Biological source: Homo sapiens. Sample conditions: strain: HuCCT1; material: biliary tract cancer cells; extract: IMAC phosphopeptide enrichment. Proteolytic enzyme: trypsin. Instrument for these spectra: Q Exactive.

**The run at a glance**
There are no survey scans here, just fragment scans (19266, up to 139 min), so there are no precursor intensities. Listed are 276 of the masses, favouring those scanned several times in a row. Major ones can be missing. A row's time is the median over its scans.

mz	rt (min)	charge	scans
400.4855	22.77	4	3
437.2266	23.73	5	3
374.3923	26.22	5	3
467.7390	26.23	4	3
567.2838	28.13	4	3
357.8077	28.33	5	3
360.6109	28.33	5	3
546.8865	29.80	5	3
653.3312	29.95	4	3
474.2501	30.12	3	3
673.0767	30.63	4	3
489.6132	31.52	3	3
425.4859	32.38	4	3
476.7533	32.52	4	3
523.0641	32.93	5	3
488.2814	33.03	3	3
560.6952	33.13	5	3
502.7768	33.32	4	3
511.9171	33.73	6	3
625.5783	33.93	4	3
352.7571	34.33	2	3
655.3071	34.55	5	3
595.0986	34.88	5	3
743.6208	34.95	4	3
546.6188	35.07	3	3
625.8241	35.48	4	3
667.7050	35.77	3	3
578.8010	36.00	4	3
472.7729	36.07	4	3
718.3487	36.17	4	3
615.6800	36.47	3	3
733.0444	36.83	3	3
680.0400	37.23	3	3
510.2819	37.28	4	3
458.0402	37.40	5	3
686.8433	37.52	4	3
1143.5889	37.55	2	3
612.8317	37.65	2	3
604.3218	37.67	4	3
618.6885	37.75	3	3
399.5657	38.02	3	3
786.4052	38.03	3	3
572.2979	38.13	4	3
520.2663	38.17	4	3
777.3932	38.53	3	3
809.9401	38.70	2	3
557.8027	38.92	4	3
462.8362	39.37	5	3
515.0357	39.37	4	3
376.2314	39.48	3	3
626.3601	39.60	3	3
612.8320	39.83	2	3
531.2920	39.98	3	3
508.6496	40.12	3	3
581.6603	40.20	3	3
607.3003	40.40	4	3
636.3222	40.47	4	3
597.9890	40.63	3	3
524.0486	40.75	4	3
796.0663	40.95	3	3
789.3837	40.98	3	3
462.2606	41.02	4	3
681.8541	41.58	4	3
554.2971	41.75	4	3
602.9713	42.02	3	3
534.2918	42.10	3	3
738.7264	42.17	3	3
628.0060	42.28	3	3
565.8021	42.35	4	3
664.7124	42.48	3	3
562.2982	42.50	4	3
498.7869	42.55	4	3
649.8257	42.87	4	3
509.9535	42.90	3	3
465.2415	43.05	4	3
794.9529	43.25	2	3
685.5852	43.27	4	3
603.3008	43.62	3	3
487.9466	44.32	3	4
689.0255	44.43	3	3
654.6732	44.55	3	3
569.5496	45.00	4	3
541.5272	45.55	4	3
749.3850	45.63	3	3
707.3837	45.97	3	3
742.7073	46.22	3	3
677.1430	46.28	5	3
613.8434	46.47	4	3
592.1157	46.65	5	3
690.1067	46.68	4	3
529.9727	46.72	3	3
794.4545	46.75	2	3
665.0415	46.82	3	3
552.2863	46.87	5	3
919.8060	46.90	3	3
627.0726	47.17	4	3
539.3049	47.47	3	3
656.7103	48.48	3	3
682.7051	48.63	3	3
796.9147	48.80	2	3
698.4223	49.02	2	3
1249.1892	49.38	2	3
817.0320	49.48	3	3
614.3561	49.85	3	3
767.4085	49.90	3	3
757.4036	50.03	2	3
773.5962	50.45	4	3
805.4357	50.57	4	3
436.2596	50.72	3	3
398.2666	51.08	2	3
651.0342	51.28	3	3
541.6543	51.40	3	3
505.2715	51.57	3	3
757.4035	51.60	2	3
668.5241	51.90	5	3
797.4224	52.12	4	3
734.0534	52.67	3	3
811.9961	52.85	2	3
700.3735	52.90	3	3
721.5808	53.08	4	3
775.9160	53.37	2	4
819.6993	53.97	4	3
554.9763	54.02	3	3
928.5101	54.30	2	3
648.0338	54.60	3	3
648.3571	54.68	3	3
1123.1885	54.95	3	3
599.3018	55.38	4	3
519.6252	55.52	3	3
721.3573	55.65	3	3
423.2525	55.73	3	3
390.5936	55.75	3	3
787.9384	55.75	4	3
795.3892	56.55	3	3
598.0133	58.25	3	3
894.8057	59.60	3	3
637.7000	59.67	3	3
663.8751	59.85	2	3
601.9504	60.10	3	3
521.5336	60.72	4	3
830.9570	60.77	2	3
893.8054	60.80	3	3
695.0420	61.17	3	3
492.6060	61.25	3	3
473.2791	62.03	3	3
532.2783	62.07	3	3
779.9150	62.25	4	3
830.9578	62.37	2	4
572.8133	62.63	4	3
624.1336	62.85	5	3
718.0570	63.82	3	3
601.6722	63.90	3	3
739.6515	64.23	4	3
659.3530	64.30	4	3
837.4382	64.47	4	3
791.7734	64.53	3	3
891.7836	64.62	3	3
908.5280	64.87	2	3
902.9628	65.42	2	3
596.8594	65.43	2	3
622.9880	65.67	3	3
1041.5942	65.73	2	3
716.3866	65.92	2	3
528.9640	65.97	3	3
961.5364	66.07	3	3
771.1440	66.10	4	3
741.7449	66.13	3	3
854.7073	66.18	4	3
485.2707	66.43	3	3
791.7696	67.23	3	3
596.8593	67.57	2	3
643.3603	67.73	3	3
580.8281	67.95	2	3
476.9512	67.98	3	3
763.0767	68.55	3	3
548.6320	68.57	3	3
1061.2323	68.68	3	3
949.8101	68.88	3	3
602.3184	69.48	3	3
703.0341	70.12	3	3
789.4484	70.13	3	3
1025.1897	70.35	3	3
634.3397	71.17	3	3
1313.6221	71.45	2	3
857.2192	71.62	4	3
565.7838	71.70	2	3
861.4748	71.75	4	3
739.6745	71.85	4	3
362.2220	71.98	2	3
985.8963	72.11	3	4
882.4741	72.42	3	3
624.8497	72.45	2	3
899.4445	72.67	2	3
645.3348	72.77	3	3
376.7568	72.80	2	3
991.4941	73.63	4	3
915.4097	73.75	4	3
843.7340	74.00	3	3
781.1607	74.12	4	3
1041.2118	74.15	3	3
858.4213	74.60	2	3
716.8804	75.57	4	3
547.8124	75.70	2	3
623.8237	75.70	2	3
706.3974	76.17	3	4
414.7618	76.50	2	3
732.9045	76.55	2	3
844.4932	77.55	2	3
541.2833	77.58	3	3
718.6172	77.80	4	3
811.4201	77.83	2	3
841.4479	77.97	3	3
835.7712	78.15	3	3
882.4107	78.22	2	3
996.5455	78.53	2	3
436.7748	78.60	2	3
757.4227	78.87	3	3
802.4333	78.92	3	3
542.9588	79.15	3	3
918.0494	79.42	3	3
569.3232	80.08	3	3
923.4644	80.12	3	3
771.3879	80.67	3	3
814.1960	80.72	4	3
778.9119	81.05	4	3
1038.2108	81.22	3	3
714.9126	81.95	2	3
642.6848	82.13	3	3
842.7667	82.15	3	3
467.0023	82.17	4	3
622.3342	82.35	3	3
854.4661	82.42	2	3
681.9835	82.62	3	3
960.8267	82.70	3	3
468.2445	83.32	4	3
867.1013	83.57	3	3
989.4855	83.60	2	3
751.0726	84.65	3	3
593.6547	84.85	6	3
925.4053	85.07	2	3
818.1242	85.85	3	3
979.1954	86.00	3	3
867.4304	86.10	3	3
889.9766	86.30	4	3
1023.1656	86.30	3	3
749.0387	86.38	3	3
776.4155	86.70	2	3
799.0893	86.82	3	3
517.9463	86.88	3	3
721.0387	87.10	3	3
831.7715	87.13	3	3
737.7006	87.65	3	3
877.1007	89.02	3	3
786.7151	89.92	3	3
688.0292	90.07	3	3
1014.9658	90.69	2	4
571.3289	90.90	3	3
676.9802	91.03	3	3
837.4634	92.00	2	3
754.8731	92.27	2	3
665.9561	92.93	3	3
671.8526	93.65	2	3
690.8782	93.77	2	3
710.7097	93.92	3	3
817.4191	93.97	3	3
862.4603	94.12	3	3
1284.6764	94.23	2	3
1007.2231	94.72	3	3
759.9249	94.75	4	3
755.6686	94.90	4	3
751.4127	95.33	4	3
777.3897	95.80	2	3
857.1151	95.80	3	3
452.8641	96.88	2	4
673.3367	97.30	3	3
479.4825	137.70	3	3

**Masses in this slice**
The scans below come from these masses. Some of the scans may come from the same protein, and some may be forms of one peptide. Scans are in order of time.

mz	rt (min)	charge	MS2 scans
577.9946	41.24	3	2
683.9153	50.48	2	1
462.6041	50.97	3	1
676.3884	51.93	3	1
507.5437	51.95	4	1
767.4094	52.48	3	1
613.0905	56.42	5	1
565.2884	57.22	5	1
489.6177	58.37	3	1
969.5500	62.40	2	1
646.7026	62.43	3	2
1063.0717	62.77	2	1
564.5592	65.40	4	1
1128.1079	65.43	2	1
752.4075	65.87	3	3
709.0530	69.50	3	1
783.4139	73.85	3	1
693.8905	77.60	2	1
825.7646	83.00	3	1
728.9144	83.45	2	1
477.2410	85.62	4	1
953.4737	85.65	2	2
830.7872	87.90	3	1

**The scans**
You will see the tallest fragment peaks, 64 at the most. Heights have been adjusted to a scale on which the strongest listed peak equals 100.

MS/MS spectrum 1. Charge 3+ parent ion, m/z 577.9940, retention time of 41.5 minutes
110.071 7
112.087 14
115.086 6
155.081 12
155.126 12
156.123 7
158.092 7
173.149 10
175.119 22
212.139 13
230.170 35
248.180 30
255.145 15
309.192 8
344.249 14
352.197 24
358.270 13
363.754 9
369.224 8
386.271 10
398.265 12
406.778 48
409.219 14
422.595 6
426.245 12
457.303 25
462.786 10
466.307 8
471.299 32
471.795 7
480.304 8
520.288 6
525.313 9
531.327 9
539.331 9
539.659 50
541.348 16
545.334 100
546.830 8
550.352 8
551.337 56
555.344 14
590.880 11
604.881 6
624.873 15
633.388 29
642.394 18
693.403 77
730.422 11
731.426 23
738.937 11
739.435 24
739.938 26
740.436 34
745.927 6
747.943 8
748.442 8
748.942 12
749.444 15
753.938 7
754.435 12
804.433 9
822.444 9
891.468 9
Best candidate: (tmt)-RK(tmt)S(ph)EPAVGPPR - 0.99
From: Isoform 9 of Sorbin and SH3 domain-containing protein 2 (SORBS2, O94875-9) (or a close relative)
Peak identities:
imm R-NH3	112.09
int(GP)	155.08
y1-NH3	158.09
y1	175.12
intact tag	230.17
y2-NH3	255.15
y3-NH3	352.20
b2-NH3^2	363.75
y3	369.22
b1	386.27
b3-H3PO4^2	406.78
y4-NH3	409.22
y4	426.25
b4-H3PO4^2	471.30
b4^2	520.29
y5	525.31
precursor-H3PO4^3	545.33
b6-H3PO4^2	555.34
b7-H3PO4^2	604.88
b8-H3PO4^2	633.39
y7	693.40
y8-H2O	804.43
y8	822.44
y9-H3PO4	891.47

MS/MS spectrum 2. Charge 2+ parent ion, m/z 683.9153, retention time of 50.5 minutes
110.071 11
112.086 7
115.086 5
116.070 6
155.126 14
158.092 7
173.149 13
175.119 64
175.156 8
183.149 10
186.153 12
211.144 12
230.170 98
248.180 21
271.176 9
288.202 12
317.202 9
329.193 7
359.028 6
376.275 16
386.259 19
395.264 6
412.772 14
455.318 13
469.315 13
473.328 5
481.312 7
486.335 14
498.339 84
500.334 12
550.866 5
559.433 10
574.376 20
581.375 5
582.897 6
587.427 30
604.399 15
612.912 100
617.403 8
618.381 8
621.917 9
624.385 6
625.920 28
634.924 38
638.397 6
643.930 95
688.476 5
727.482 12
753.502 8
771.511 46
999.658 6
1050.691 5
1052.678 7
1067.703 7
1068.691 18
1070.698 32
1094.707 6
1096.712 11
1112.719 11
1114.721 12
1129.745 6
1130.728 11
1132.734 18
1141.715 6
Best candidate: (tmt)-K(tmt)TT(ph)PILR - 0.98
From: Condensin complex subunit 1 (NCAPD2, Q15021)
Peak identities:
imm R-NH3	112.09
y1-NH3	158.09
y1	175.12
intact tag	230.17
y2-NH3	271.18
y2	288.20
y4-NH3	481.31
y4	498.34
a1	559.43
y5-H3PO4	581.38
b1	587.43
precursor-H3PO4^2	634.92
b2	688.48
b3-H3PO4	771.51

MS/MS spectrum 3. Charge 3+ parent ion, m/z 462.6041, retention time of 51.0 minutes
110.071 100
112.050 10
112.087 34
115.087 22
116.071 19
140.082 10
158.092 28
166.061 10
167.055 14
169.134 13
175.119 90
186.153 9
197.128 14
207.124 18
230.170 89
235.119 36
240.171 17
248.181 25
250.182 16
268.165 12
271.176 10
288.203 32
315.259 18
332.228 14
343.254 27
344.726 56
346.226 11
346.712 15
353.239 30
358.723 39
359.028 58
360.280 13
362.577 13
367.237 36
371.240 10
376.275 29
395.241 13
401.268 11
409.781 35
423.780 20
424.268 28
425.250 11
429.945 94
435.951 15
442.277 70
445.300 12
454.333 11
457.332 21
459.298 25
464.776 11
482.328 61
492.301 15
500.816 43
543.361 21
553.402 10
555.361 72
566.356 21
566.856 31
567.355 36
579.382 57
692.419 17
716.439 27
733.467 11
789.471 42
Best candidate: (tmt)-IRPHIAT(ph)LR - 0.99
From: Pumilio homolog 1 (PUM1, Q14671)
Peak identities:
imm H	110.07
imm R-NH3	112.09
y1-NH3	158.09
y1	175.12
int(PH-CO)	207.12
intact tag	230.17
int(PH)	235.12
b2^2	250.18
y2-NH3	271.18
y2	288.20
a1	315.26
b1	343.25
y6-H3PO4^2	346.71
b4-NH3^2	358.72
b4^2	367.24
y3-H3PO4	371.24
y7-H3PO4^2	395.24
b5^2	423.78
precursor-H3PO4^3	429.95
y4-H3PO4	442.28
b6^2	459.30
b2-NH3	482.33
b7-H3PO4^2	500.82
y5-H3PO4	555.36
b3-NH3	579.38
y6-H3PO4	692.42
b4-NH3	716.44
b4	733.47
y7-H3PO4	789.47

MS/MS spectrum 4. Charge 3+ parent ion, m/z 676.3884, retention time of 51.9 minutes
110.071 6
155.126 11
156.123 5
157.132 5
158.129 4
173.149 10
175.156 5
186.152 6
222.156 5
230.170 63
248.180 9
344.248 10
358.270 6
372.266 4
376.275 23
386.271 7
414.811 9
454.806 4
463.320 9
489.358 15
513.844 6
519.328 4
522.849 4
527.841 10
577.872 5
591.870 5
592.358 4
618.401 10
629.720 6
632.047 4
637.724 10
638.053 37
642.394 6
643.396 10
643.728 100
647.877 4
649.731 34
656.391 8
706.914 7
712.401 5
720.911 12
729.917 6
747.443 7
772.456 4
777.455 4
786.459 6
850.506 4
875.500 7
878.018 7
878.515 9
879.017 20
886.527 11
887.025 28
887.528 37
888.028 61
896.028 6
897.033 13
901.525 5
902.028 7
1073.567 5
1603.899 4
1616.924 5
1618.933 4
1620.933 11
Best candidate: (tmt)-RK(tmt)LS(ph)EQEELK(tmt) - 0.99
From: Structural maintenance of chromosomes flexible hinge domain-containing protein 1 (SMCHD1, A6NHR9)
Peak identities:
intact tag	230.17
b2^2	372.27
y1	376.28
b1	386.27
b4-H3PO4^2	463.32
y2	489.36
b5-H3PO4^2	527.84
b6-H3PO4^2	591.87
y3	618.40
precursor-H3PO4^3	643.73
b7-H3PO4^2	656.39
b8-H3PO4^2	720.91
y4	747.44
y9-H3PO4^2	772.46
b9-H3PO4^2	777.46
y5	875.50
y7-H3PO4	1073.57

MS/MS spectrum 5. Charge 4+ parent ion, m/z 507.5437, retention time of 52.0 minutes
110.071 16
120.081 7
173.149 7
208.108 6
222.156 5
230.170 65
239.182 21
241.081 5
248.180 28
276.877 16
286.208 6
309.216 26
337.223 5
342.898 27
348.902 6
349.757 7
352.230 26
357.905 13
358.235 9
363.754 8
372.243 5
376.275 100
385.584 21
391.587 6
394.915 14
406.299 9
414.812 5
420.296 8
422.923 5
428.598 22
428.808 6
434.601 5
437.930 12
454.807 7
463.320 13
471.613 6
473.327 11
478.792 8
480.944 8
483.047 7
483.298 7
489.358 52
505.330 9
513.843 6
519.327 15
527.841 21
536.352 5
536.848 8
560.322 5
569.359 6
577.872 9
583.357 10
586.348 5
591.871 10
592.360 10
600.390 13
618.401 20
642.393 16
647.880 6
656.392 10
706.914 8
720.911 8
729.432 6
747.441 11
Same neutral mass as scan 4, in a different charge state and at about the same time. Shared peaks include that scan's y1, y2, y3 and y4.
Best candidate: (tmt)-RK(tmt)LS(ph)EQEELK(tmt) - 0.99
From: Structural maintenance of chromosomes flexible hinge domain-containing protein 1 (SMCHD1, A6NHR9)
Peak identities:
intact tag	230.17
b3^3	286.21
b2-NH3^2	363.75
y1	376.28
b3-NH3^2	420.30
b3^2	428.81
b4-H3PO4^2	463.32
precursor-H3PO4^4	483.05
precursor-H3PO4^4+i	483.30
y2	489.36
b5-H3PO4^2	527.84
b6-H3PO4^2	591.87
y3-H2O	600.39
y3	618.40
b7-H3PO4^2	656.39
b8-H3PO4^2	720.91
y4-H2O	729.43
y4	747.44

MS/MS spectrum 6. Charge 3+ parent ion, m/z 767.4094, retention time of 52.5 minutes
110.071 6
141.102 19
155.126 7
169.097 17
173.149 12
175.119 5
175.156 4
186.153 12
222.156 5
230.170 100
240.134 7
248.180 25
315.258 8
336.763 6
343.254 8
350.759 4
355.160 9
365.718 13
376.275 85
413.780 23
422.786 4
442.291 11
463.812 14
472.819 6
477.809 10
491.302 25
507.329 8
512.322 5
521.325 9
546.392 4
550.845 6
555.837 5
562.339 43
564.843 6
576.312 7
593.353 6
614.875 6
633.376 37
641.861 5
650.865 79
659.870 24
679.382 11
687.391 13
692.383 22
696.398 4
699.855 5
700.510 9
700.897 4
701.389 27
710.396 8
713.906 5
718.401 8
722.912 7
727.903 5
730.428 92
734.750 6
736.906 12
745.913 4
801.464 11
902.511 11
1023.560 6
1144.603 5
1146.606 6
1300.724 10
Best candidate: (tmt)-LK(tmt)GS(ph)GASSGDTAPAADK(tmt) - 0.99
From: Alpha-1,2-mannosyltransferase ALG9 (ALG9, Q9H6U8)
Peak identities:
int(AP-CO)	141.10
int(AP)	169.10
intact tag	230.17
int(APA)	240.13
a1	315.26
b1	343.25
b2^2	350.76
int(PAAD)	355.16
y5^2	365.72
y1	376.28
b4-H3PO4^2	413.78
b5-H3PO4^2	442.29
b6-H3PO4^2	477.81
y2	491.30
b7-H3PO4^2	521.33
y3	562.34
b8-H3PO4^2	564.84
b9-H3PO4^2	593.35
y4	633.38
b10-H3PO4^2	650.87
b10^2	699.86
b2	700.51
b11-H3PO4^2	701.39
y5	730.43
precursor-H3PO4^3	734.75
b12-H3PO4^2	736.91
y6	801.46
y7	902.51
b10-H3PO4	1300.72

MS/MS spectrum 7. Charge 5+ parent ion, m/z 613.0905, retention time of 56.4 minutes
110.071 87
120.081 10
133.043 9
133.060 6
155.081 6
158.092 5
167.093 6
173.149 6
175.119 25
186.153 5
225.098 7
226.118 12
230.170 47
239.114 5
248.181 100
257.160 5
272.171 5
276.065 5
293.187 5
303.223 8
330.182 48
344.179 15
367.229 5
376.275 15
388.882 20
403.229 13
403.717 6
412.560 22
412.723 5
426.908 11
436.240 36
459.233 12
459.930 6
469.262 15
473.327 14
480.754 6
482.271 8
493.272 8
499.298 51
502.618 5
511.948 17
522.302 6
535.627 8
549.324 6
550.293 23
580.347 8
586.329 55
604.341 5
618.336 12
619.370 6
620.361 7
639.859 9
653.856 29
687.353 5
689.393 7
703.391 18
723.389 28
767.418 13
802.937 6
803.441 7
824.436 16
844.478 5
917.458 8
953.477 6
Best candidate: (tmt)-HRHSGGHFTAAVQAM(ox)DC(cam)ETHSPQVR - 0.90
From: Dual specificity tyrosine-phosphorylation-regulated kinase 1A (DYRK1A, Q13627)
Peak identities:
imm H	110.07
imm F	120.08
imm C(cam)	133.04
y1-NH3	158.09
y1	175.12
intact tag	230.17
y2-NH3	257.16
b1	367.23
y7-H2O^2	403.72
y7^2	412.72
y4-NH3	482.27
y4	499.30
y5	586.33
y6	723.39
y7	824.44
b15^2	917.46
y8	953.48

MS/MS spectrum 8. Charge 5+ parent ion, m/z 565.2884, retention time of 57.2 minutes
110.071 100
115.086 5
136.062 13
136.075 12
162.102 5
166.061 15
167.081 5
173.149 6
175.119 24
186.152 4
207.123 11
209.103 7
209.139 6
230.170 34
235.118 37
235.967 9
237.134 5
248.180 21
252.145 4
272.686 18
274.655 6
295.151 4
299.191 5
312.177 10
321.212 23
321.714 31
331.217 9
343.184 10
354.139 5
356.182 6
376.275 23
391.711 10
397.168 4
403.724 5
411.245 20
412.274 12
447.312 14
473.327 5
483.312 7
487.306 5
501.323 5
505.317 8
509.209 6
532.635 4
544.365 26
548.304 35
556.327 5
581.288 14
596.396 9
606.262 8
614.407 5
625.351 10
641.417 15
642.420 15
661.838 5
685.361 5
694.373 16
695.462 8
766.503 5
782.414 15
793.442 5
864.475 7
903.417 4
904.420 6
Best candidate: (tmt)-S(ph)LALVAHTGYLPHQQDPHHVHR - 0.99
From: DmX-like protein 1 (DMXL1, Q9Y485)
Peak identities:
imm H	110.07
imm Y	136.08
y1	175.12
int(PH-CO)	207.12
int(AH)	209.10
int(HV-CO)	209.14
intact tag	230.17
int(PH)	235.12
int(HV)	237.13
y4^2	274.66
y2-NH3	295.15
y2	312.18
y5^2	343.18
y6^2	391.71
b1	397.17
y3	411.25
b2-H3PO4	412.27
b3-H3PO4	483.31
int(HQQD)	509.21
y4	548.30
b3	581.29
b4-H3PO4	596.40
int(PHQQD)	606.26
b10^2	661.84
y5	685.36
b4	694.37
b5-H3PO4	695.46
b6-H3PO4	766.50
y6	782.41
b5	793.44
b6	864.48

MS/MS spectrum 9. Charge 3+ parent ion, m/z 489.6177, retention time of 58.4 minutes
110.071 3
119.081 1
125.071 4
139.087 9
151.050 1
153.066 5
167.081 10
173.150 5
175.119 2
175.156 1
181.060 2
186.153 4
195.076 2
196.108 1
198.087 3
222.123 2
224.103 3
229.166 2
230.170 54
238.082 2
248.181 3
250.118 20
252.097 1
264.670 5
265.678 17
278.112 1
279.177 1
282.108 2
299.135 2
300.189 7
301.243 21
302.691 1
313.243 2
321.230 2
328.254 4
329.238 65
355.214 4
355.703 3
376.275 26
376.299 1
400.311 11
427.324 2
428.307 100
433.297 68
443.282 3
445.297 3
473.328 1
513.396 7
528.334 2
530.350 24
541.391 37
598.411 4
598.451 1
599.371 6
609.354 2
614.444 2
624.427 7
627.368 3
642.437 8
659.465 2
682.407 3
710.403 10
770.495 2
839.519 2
Best candidate: (tmt)-VVITQS(ph)PGK(tmt) - 0.99
From: Transmembrane protein 185A (TMEM185A, Q8NFB2) (or a close relative)
Peak identities:
intact tag	230.17
y3^2	265.68
y4-H3PO4^2	300.19
a1	301.24
b1	329.24
y1	376.28
a2	400.31
b2	428.31
y2	433.30
a3	513.40
y3	530.35
b3	541.39
y4-H3PO4	599.37
a4	614.44
b4-H2O	624.43
b4	642.44
b5	770.50
b6-H3PO4	839.52

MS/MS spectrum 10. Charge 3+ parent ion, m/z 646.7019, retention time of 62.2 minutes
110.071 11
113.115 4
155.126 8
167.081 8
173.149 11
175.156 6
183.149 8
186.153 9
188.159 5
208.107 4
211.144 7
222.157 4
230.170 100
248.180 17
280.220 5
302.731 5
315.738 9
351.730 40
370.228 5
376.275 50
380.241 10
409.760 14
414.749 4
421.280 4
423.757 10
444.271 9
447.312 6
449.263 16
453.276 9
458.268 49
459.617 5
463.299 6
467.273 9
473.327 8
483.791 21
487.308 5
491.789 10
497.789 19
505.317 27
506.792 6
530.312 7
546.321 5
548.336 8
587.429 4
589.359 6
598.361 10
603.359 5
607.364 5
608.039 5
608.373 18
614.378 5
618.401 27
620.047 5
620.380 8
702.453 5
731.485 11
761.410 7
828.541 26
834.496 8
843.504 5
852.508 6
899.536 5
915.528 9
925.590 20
Best candidate: (tmt)-K(tmt)DGSS(ph)PPLLEK(tmt) - 0.90; (tmt)-K(tmt)DGS(ph)SPPLLEK(tmt) - 0.10
These differ only in where the modification sits.
From: BCL-6 corepressor (BCOR, Q6W2J9)
Peak identities, assuming the first:
intact tag	230.17
b2^2	351.73
y1	376.28
b3^2	380.24
b4-H2O^2	414.75
int(PPLL)	421.28
b4^2	423.76
b5-H3PO4^2	458.27
y6^2	463.30
y2-H2O	487.31
y2	505.32
b6-H3PO4^2	506.79
b1	587.43
y3	618.40
b2	702.45
y4	731.49
y5	828.54
b5-H3PO4	915.53
y6	925.59

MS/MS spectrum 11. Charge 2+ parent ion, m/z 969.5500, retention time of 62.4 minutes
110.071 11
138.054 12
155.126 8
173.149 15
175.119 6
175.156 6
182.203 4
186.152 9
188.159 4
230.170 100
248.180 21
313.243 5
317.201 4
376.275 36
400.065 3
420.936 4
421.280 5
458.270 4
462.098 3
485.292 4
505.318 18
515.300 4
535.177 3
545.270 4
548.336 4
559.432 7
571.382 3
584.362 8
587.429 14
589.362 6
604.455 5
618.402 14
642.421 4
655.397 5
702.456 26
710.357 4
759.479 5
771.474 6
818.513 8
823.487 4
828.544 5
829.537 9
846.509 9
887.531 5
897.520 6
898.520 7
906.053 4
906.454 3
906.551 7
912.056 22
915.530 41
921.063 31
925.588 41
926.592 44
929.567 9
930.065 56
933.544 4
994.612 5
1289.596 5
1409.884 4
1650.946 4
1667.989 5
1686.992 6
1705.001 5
Same neutral mass as scan 10, at another charge and at about the same time. The peaks in common include scan 10's b1, b2, y1, y2, y3, y5 and y6.
Best candidate: (tmt)-K(tmt)DGSS(ph)PPLLEK(tmt) - 0.99
From: BCL-6 corepressor (BCOR, Q6W2J9)
Peak identities:
intact tag	230.17
y1	376.28
int(PPLL)	421.28
b5-H3PO4^2	458.27
y2	505.32
a1	559.43
b1	587.43
y3	618.40
b2	702.46
b3	759.48
a4	818.51
y5	828.54
b4	846.51
b5-H3PO4	915.53
y6	925.59
y6+i	926.59
y7-H3PO4	994.61

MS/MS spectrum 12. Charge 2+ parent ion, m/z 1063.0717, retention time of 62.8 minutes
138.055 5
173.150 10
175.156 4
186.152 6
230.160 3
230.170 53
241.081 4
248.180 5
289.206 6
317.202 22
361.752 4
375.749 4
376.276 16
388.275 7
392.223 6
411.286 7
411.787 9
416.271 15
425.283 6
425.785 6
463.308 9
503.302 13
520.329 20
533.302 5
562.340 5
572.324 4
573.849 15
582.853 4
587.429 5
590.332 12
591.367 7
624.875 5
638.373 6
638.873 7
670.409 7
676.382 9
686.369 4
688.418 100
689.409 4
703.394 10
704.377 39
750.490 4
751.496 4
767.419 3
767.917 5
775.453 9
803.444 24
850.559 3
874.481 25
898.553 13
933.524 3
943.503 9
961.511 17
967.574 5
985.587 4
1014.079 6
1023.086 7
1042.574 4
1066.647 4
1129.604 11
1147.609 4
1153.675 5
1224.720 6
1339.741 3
Best candidate: (tmt)-SVSSNVASVS(ph)PIPAGSK(tmt) - 0.98
From: Cytoplasmic dynein 1 light intermediate chain 1 (DYNC1LI1, Q9Y6G9)
Peak identities:
intact tag	230.17
a1	289.21
b1	317.20
y1	376.28
a2	388.28
b2	416.27
y2	463.31
b3	503.30
y3	520.33
a4	562.34
b4-H2O	572.32
b4	590.33
y4	591.37
y5-H2O	670.41
a5	676.38
b5-H2O	686.37
y5	688.42
b5	704.38
a6	775.45
b6	803.44
b7	874.48
y7	898.55
a8	933.52
b8-H2O	943.50
b8	961.51
y8-H3PO4	967.57
precursor-H3PO4^2	1014.08
b9-H2O	1042.57
y9-H3PO4	1066.65
b10-H3PO4	1129.60
y10-H3PO4	1153.68
y11-H3PO4	1224.72
b12-H3PO4	1339.74

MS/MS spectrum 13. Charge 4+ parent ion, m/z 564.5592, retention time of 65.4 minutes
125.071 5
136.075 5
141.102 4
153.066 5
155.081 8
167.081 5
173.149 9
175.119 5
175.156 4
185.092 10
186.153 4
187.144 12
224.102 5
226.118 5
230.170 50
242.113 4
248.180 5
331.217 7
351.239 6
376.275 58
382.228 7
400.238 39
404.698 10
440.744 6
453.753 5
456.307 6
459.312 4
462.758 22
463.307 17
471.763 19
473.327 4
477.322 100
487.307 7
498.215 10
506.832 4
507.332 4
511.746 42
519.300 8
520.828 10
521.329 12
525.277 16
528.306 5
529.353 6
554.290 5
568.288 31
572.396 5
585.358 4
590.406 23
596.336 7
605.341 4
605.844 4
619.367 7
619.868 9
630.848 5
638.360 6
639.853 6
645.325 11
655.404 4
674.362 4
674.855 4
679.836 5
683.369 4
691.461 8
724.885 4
Best candidate: (tmt)-TS(ph)PGRVDLPGSSTTLTK(tmt) - 0.98
From: Isoform 9 of Sorbin and SH3 domain-containing protein 2 (SORBS2, O94875-9) (or a close relative)
Peak identities:
int(PG)	155.08
int(PGS-H2O)	224.10
intact tag	230.17
int(PGS)	242.11
b1	331.22
y1	376.28
b2-H3PO4	400.24
b5^2	404.70
y2-H2O	459.31
b7-H3PO4^2	462.76
y2	477.32
b2	498.22
b7^2	511.75
b8-H3PO4^2	519.30
int(PGRVD)	525.28
b8^2	568.29
y3-H2O	572.40
y3	590.41
b10-H3PO4^2	596.34
int(PGRVDL)	638.36
b11-H3PO4^2	639.85
b10^2	645.33
b11-H2O^2	679.84
b12-H3PO4^2	683.37

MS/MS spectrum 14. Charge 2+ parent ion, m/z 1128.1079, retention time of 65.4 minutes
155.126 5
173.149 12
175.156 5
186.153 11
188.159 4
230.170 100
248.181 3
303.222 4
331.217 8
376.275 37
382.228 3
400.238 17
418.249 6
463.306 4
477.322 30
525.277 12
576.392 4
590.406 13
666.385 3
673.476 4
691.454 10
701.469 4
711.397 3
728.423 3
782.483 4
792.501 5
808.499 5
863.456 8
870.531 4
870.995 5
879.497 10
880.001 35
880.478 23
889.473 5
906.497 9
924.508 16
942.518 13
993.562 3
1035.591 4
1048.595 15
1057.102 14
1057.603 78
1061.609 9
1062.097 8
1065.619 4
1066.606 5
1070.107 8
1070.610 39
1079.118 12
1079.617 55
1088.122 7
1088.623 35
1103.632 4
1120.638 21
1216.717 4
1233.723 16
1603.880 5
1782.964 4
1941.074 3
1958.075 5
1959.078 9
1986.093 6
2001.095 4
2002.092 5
Same neutral mass as scan 13, in a different charge state and at about the same time. The peaks in common include scan 13's b1, y1, y2 and y3.
Best candidate: (tmt)-TS(ph)PGRVDLPGSSTTLTK(tmt) - 0.90
From: Isoform 9 of Sorbin and SH3 domain-containing protein 2 (SORBS2, O94875-9) (or a close relative)
Peak identities:
intact tag	230.17
a1	303.22
b1	331.22
y1	376.28
b2-H3PO4	400.24
y2	477.32
int(PGRVD)	525.28
y3	590.41
y4	691.45
y5	792.50
y15^2	879.50
b7-H3PO4	924.51
precursor-H3PO4^2	1079.12
y9	1120.64
y10	1233.72

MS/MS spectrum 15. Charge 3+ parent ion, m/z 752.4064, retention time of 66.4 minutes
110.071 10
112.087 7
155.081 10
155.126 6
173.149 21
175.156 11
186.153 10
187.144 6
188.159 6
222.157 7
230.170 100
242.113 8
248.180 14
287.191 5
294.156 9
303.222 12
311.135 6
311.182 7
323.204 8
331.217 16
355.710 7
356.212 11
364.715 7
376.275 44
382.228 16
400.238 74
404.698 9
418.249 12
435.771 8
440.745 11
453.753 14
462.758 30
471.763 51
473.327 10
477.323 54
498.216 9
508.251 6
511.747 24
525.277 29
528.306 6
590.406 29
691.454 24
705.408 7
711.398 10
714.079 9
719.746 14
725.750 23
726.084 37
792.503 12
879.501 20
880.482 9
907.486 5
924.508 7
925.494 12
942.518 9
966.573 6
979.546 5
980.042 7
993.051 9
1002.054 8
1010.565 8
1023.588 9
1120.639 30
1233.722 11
The same neutral mass as scan 14, at another charge. Shared peaks include scan 14's y1, y2, y3, y4, y5, y9, y10 and y15^2.
Best candidate: (tmt)-TS(ph)PGRVDLPGSSTTLTK(tmt) - 0.99
From: Isoform 9 of Sorbin and SH3 domain-containing protein 2 (SORBS2, O94875-9) (or a close relative)
Peak identities:
imm R-NH3	112.09
int(PG)	155.08
intact tag	230.17
int(PGS)	242.11
y3-NH3^2	287.19
a1	303.22
int(PGR)	311.18
b1	331.22
b5-H3PO4^2	355.71
y1	376.28
b2-H3PO4	400.24
b5^2	404.70
b7-H3PO4^2	462.76
y2	477.32
b2	498.22
b7^2	511.75
int(PGRVD)	525.28
y3	590.41
y4	691.45
precursor-H3PO4^3	719.75
y5	792.50
y15^2	879.50
b7-H3PO4	924.51
y7	966.57
y8	1023.59
y9	1120.64
y10	1233.72

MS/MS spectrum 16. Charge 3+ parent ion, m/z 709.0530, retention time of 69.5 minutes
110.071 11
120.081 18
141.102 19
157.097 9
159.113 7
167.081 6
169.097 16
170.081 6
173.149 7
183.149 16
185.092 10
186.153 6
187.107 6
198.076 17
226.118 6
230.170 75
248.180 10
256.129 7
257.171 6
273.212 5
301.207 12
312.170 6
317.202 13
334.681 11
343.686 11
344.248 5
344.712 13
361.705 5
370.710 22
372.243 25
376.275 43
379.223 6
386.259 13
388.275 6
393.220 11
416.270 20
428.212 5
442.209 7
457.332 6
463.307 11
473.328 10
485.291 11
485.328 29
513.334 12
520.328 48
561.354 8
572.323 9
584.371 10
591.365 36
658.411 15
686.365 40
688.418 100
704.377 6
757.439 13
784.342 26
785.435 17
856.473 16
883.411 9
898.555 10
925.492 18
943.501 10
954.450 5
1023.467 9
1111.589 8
The same neutral mass as scan 12, in a different charge state, but 7 min later. A modification may sit on another residue here, which would move the fragments between the two sites. Recurring here: scan 12's b1, b2, y1, y2, y3, y4, y5 and y7.
Best candidate: (tmt)-SVS(ph)SNVASVSPIPAGSK(tmt) - 0.60; (tmt)-SVSS(ph)NVASVSPIPAGSK(tmt) - 0.30
These differ only in where the modification sits.
From: Cytoplasmic dynein 1 light intermediate chain 1 (DYNC1LI1, Q9Y6G9)
Peak identities, assuming the first:
int(PA-CO)	141.10
int(SP-CO)	157.10
int(SV-CO)	159.11
int(SP-H2O)	167.08
int(PA)	169.10
int(SP)	185.09
int(SV)	187.11
int(PAG)	226.12
intact tag	230.17
b1	317.20
y5^2	344.71
y1	376.28
a2	388.28
b2	416.27
y2	463.31
b3-H3PO4	485.29
y3	520.33
b4-H3PO4	572.32
y4	591.37
b5-H3PO4	686.37
y5	688.42
b5	784.34
b6-H3PO4	785.44
b7-H3PO4	856.47
b6	883.41
y7	898.56
b8-H3PO4	943.50
b7	954.45
b8-H2O	1023.47

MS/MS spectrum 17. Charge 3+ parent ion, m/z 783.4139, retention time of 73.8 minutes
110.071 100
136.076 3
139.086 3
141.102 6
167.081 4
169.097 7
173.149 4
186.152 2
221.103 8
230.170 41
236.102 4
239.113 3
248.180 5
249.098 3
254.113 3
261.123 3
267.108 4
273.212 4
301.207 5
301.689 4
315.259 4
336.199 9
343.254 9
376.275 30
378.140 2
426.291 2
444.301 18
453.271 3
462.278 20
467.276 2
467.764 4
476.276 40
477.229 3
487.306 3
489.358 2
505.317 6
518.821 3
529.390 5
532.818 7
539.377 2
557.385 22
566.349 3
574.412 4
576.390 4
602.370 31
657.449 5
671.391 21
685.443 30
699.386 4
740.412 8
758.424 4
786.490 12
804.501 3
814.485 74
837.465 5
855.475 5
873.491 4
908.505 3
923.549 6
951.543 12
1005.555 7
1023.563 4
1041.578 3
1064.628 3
Best candidate: (tmt)-LTIQEHLYPAPSS(ph)PEK(tmt) - 0.90
From: Protein FAM171A1 (FAM171A1, Q5VUB5)
Peak identities:
imm H	110.07
imm Y	136.08
int(PA-CO)	141.10
int(PA)	169.10
intact tag	230.17
int(EH-CO)	239.11
int(EH-H2O)	249.10
int(YP)	261.12
int(EH)	267.11
y3^2	301.69
a1	315.26
y4-H3PO4^2	336.20
b1	343.25
y1	376.28
b2-H2O	426.29
b2	444.30
b6-NH3^2	467.76
b6^2	476.28
y6^2	477.23
y2-H2O	487.31
y2	505.32
a3	529.39
b7^2	532.82
b3-H2O	539.38
b3	557.39
y3	602.37
a4	657.45
y4-H3PO4	671.39
b4	685.44
y5-H3PO4	758.42
a5	786.49
b5	814.49
y6-H3PO4	855.48
a6	923.55
b6	951.54
y8-H3PO4	1023.56
b7	1064.63

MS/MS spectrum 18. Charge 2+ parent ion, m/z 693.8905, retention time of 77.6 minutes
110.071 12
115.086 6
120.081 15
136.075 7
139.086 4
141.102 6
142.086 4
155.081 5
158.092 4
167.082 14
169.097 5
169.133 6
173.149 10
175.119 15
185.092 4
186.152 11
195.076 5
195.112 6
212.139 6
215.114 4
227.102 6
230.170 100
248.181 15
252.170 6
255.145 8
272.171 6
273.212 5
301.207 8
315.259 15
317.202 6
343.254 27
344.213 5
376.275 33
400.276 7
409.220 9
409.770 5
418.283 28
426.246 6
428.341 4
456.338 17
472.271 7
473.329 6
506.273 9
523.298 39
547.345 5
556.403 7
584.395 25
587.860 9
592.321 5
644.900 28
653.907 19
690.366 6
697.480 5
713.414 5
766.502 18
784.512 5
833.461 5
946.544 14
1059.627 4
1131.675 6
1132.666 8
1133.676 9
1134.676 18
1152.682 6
Best candidate: (tmt)-ILQLS(ph)PPGPR - 0.99
From: Formin-binding protein 4 (FNBP4, Q8N3X1)
Peak identities:
y1-NH3	158.09
y1	175.12
intact tag	230.17
y2-NH3	255.15
y2	272.17
a1	315.26
b1	343.25
y4-NH3	409.22
y4	426.25
a2	428.34
b2	456.34
y5-NH3	506.27
y5	523.30
a3	556.40
b3	584.40
y6-H3PO4	592.32
precursor-H3PO4^2	644.90
b4	697.48
b5-H3PO4	766.50
y8-H3PO4	833.46
y9-H3PO4	946.54

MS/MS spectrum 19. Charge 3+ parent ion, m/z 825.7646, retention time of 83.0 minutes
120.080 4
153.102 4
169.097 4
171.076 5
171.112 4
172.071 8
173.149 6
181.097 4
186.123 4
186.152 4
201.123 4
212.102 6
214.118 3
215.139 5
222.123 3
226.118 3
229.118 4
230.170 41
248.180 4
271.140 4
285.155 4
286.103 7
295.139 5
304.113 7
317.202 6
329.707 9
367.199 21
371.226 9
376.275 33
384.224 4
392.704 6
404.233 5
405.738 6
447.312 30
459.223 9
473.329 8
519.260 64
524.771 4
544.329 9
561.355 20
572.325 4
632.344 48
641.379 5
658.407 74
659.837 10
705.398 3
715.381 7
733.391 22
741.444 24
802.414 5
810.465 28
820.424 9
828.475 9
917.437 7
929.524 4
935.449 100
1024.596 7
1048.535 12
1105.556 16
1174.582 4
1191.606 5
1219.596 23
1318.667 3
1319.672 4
Best candidate: no peptide assigned

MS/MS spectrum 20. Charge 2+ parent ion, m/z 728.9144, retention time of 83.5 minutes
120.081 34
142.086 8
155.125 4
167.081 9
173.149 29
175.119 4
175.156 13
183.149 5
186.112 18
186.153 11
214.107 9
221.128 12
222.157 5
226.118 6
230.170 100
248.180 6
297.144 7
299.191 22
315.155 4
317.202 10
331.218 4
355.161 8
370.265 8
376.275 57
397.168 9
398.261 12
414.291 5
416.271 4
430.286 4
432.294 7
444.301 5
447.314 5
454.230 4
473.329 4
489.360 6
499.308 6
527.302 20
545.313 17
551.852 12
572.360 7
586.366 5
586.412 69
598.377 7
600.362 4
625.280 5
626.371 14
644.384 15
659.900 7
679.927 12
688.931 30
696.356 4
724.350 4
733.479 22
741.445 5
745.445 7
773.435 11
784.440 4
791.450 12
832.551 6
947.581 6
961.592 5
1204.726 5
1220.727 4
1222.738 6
Best candidate: (tmt)-S(ph)VEVFPLK(tmt) - 0.99
From: Protein FAM171A1 (FAM171A1, Q5VUB5)
Peak identities:
imm F	120.08
intact tag	230.17
y1	376.28
b1	397.17
b2-H3PO4	398.26
y2	489.36
b3-H3PO4	527.30
y3	586.41
b3	625.28
b4-H3PO4	626.37
precursor-H3PO4^2	679.93
a4	696.36
b4	724.35
y4	733.48
b5-H3PO4	773.44
y5	832.55
y6	961.59

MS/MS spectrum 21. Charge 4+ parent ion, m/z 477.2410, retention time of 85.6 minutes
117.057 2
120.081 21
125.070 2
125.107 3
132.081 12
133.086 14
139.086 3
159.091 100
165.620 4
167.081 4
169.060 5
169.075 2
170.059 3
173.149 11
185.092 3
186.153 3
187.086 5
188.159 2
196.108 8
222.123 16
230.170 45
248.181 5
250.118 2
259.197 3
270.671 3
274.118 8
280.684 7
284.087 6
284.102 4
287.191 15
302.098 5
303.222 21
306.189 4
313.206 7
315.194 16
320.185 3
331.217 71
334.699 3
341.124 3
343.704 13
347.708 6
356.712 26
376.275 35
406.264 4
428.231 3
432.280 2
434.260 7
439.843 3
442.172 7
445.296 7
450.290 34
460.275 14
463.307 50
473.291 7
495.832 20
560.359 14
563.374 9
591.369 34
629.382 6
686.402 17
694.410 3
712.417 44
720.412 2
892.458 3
Best candidate: (tmt)-TFLEGDWTS(ph)PSK(tmt) - 0.98
From: Putative RNA-binding protein 15B (RBM15B, Q8NDT2)
Peak identities:
imm F	120.08
imm W	159.09
int(PS-H2O)	167.08
int(PS)	185.09
intact tag	230.17
y3^2	280.68
int(EGD-H2O)	284.09
int(EGD)	302.10
a1	303.22
y4-H3PO4^2	315.19
b1	331.22
y1	376.28
y2-H2O	445.30
a2	450.29
b2-H2O	460.28
y2	463.31
y3	560.36
a3	563.37
b3	591.37
y4-H3PO4	629.38
b4	720.41
b6	892.46

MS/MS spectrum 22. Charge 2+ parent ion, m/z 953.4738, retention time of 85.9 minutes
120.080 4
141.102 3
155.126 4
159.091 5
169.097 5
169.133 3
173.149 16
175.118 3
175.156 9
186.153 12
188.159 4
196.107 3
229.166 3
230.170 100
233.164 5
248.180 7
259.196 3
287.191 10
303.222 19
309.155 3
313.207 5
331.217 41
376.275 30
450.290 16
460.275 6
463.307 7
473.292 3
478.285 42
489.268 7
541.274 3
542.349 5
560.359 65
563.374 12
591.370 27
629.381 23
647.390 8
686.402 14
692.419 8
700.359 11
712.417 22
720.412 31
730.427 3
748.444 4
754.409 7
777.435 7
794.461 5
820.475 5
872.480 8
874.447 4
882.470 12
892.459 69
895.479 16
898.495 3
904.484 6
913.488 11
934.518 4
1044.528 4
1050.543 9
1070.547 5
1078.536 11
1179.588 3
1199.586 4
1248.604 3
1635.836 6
Same neutral mass as scan 21, at another charge and at about the same time. Recurring here: scan 21's b1, b3, b4, b6, y1, y2 and y3.
Best candidate: (tmt)-TFLEGDWTS(ph)PSK(tmt) - 0.90; (tmt)-TFLEGDWT(ph)SPSK(tmt) - 0.05
These differ only in where the modification sits.
From: Putative RNA-binding protein 15B (RBM15B, Q8NDT2)
Peak identities, assuming the first:
imm F	120.08
imm W	159.09
intact tag	230.17
a1	303.22
b1	331.22
y1	376.28
a2	450.29
b2-H2O	460.28
y2	463.31
b2	478.29
y3-H2O	542.35
y3	560.36
a3	563.37
b3	591.37
y4-H3PO4	629.38
a4	692.42
b4	720.41
y5-H3PO4	730.43
b5	777.44
b6-H2O	874.45
b6	892.46
precursor-H3PO4^2	904.48
a7	1050.54
b7	1078.54
b8	1179.59
b9-H3PO4	1248.60

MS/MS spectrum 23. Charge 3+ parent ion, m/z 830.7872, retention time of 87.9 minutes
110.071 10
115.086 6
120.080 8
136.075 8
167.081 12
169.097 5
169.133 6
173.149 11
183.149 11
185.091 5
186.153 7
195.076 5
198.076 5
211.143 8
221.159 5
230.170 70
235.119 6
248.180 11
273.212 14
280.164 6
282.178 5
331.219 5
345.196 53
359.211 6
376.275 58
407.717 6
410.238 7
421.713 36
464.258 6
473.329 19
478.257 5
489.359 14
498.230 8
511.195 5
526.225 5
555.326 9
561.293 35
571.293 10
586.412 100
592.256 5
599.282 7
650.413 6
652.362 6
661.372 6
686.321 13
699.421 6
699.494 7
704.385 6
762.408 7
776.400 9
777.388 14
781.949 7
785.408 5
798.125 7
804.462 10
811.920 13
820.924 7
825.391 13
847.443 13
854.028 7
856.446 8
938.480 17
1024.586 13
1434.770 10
Best candidate: (tmt)-DPEDRIPS(ph)PLGYAAIPIK(tmt) - 0.99
From: Ribosomal RNA-processing protein 7 homolog A (RRP7A, Q9Y3A4)
Peak identities:
imm Y	136.08
int(IP-CO)	183.15
int(IP)	211.14
intact tag	230.17
b1	345.20
y1	376.28
b5^2	421.71
b6^2	478.26
y2	489.36
int(PEDR)	498.23
b8-H3PO4^2	561.29
b3	571.29
y3	586.41
b4	686.32
y4	699.49
b12-H3PO4^2	776.40
precursor-H3PO4^3	798.13
b13-H3PO4^2	811.92
b12^2	825.39
b14-H3PO4^2	847.44
y14-H3PO4^2	854.03
b6-NH3	938.48
y17-H3PO4^2	1024.59

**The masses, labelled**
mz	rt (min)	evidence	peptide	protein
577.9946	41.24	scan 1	(tmt)-RK(tmt)S(ph)EPAVGPPR	SORBS2 (or a close relative)
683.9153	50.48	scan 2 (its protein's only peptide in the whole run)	(tmt)-K(tmt)TT(ph)PILR	NCAPD2 (rests on one peptide)
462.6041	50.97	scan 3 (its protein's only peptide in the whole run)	(tmt)-IRPHIAT(ph)LR	PUM1 (rests on one peptide)
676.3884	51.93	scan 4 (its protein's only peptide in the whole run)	(tmt)-RK(tmt)LS(ph)EQEELK(tmt)	SMCHD1 (rests on one peptide)
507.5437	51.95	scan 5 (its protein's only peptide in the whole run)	(tmt)-RK(tmt)LS(ph)EQEELK(tmt)	SMCHD1 (rests on one peptide)
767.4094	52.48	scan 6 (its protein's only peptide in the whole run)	(tmt)-LK(tmt)GS(ph)GASSGDTAPAADK(tmt)	ALG9 (rests on one peptide)
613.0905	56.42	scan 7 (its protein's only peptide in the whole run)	(tmt)-HRHSGGHFTAAVQAM(ox)DC(cam)ETHSPQVR	DYRK1A (rests on one peptide)
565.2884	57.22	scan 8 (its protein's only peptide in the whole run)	(tmt)-S(ph)LALVAHTGYLPHQQDPHHVHR	DMXL1 (rests on one peptide)
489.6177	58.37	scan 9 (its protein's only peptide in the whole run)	(tmt)-VVITQS(ph)PGK(tmt)	TMEM185A (or a close relative) (rests on one peptide)
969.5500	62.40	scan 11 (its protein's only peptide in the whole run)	(tmt)-K(tmt)DGSS(ph)PPLLEK(tmt)	BCOR (rests on one peptide)
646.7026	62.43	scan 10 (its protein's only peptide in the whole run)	(tmt)-K(tmt)DGSS(ph)PPLLEK(tmt) (site uncertain)	BCOR (rests on one peptide)
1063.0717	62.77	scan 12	(tmt)-SVSSNVASVS(ph)PIPAGSK(tmt)	DYNC1LI1
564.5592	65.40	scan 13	(tmt)-TS(ph)PGRVDLPGSSTTLTK(tmt)	SORBS2 (or a close relative)
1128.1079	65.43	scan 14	(tmt)-TS(ph)PGRVDLPGSSTTLTK(tmt)	SORBS2 (or a close relative)
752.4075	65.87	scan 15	(tmt)-TS(ph)PGRVDLPGSSTTLTK(tmt)	SORBS2 (or a close relative)
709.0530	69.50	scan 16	(tmt)-SVS(ph)SNVASVSPIPAGSK(tmt) (site uncertain)	DYNC1LI1
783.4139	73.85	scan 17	(tmt)-LTIQEHLYPAPSS(ph)PEK(tmt)	FAM171A1
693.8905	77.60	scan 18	(tmt)-ILQLS(ph)PPGPR	FNBP4
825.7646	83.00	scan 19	unassigned	-
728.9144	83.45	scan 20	(tmt)-S(ph)VEVFPLK(tmt)	FAM171A1
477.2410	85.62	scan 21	(tmt)-TFLEGDWTS(ph)PSK(tmt)	RBM15B
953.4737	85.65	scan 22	(tmt)-TFLEGDWTS(ph)PSK(tmt) (site uncertain)	RBM15B
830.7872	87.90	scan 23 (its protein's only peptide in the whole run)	(tmt)-DPEDRIPS(ph)PLGYAAIPIK(tmt)	RRP7A (rests on one peptide)

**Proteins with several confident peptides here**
- Scans 1, 13, 14 and 15: 2 peptides of Isoform 9 of Sorbin and SH3 domain-containing protein 2 (SORBS2, O94875-9). These scans cover residues 328-338 and 348-364 of its 644 residues. Each could also come from a close relative.
- Scans 17 and 20: 2 peptides of Protein FAM171A1 (FAM171A1, Q5VUB5). These scans cover residues 460-467 and 513-528 of its 890 residues.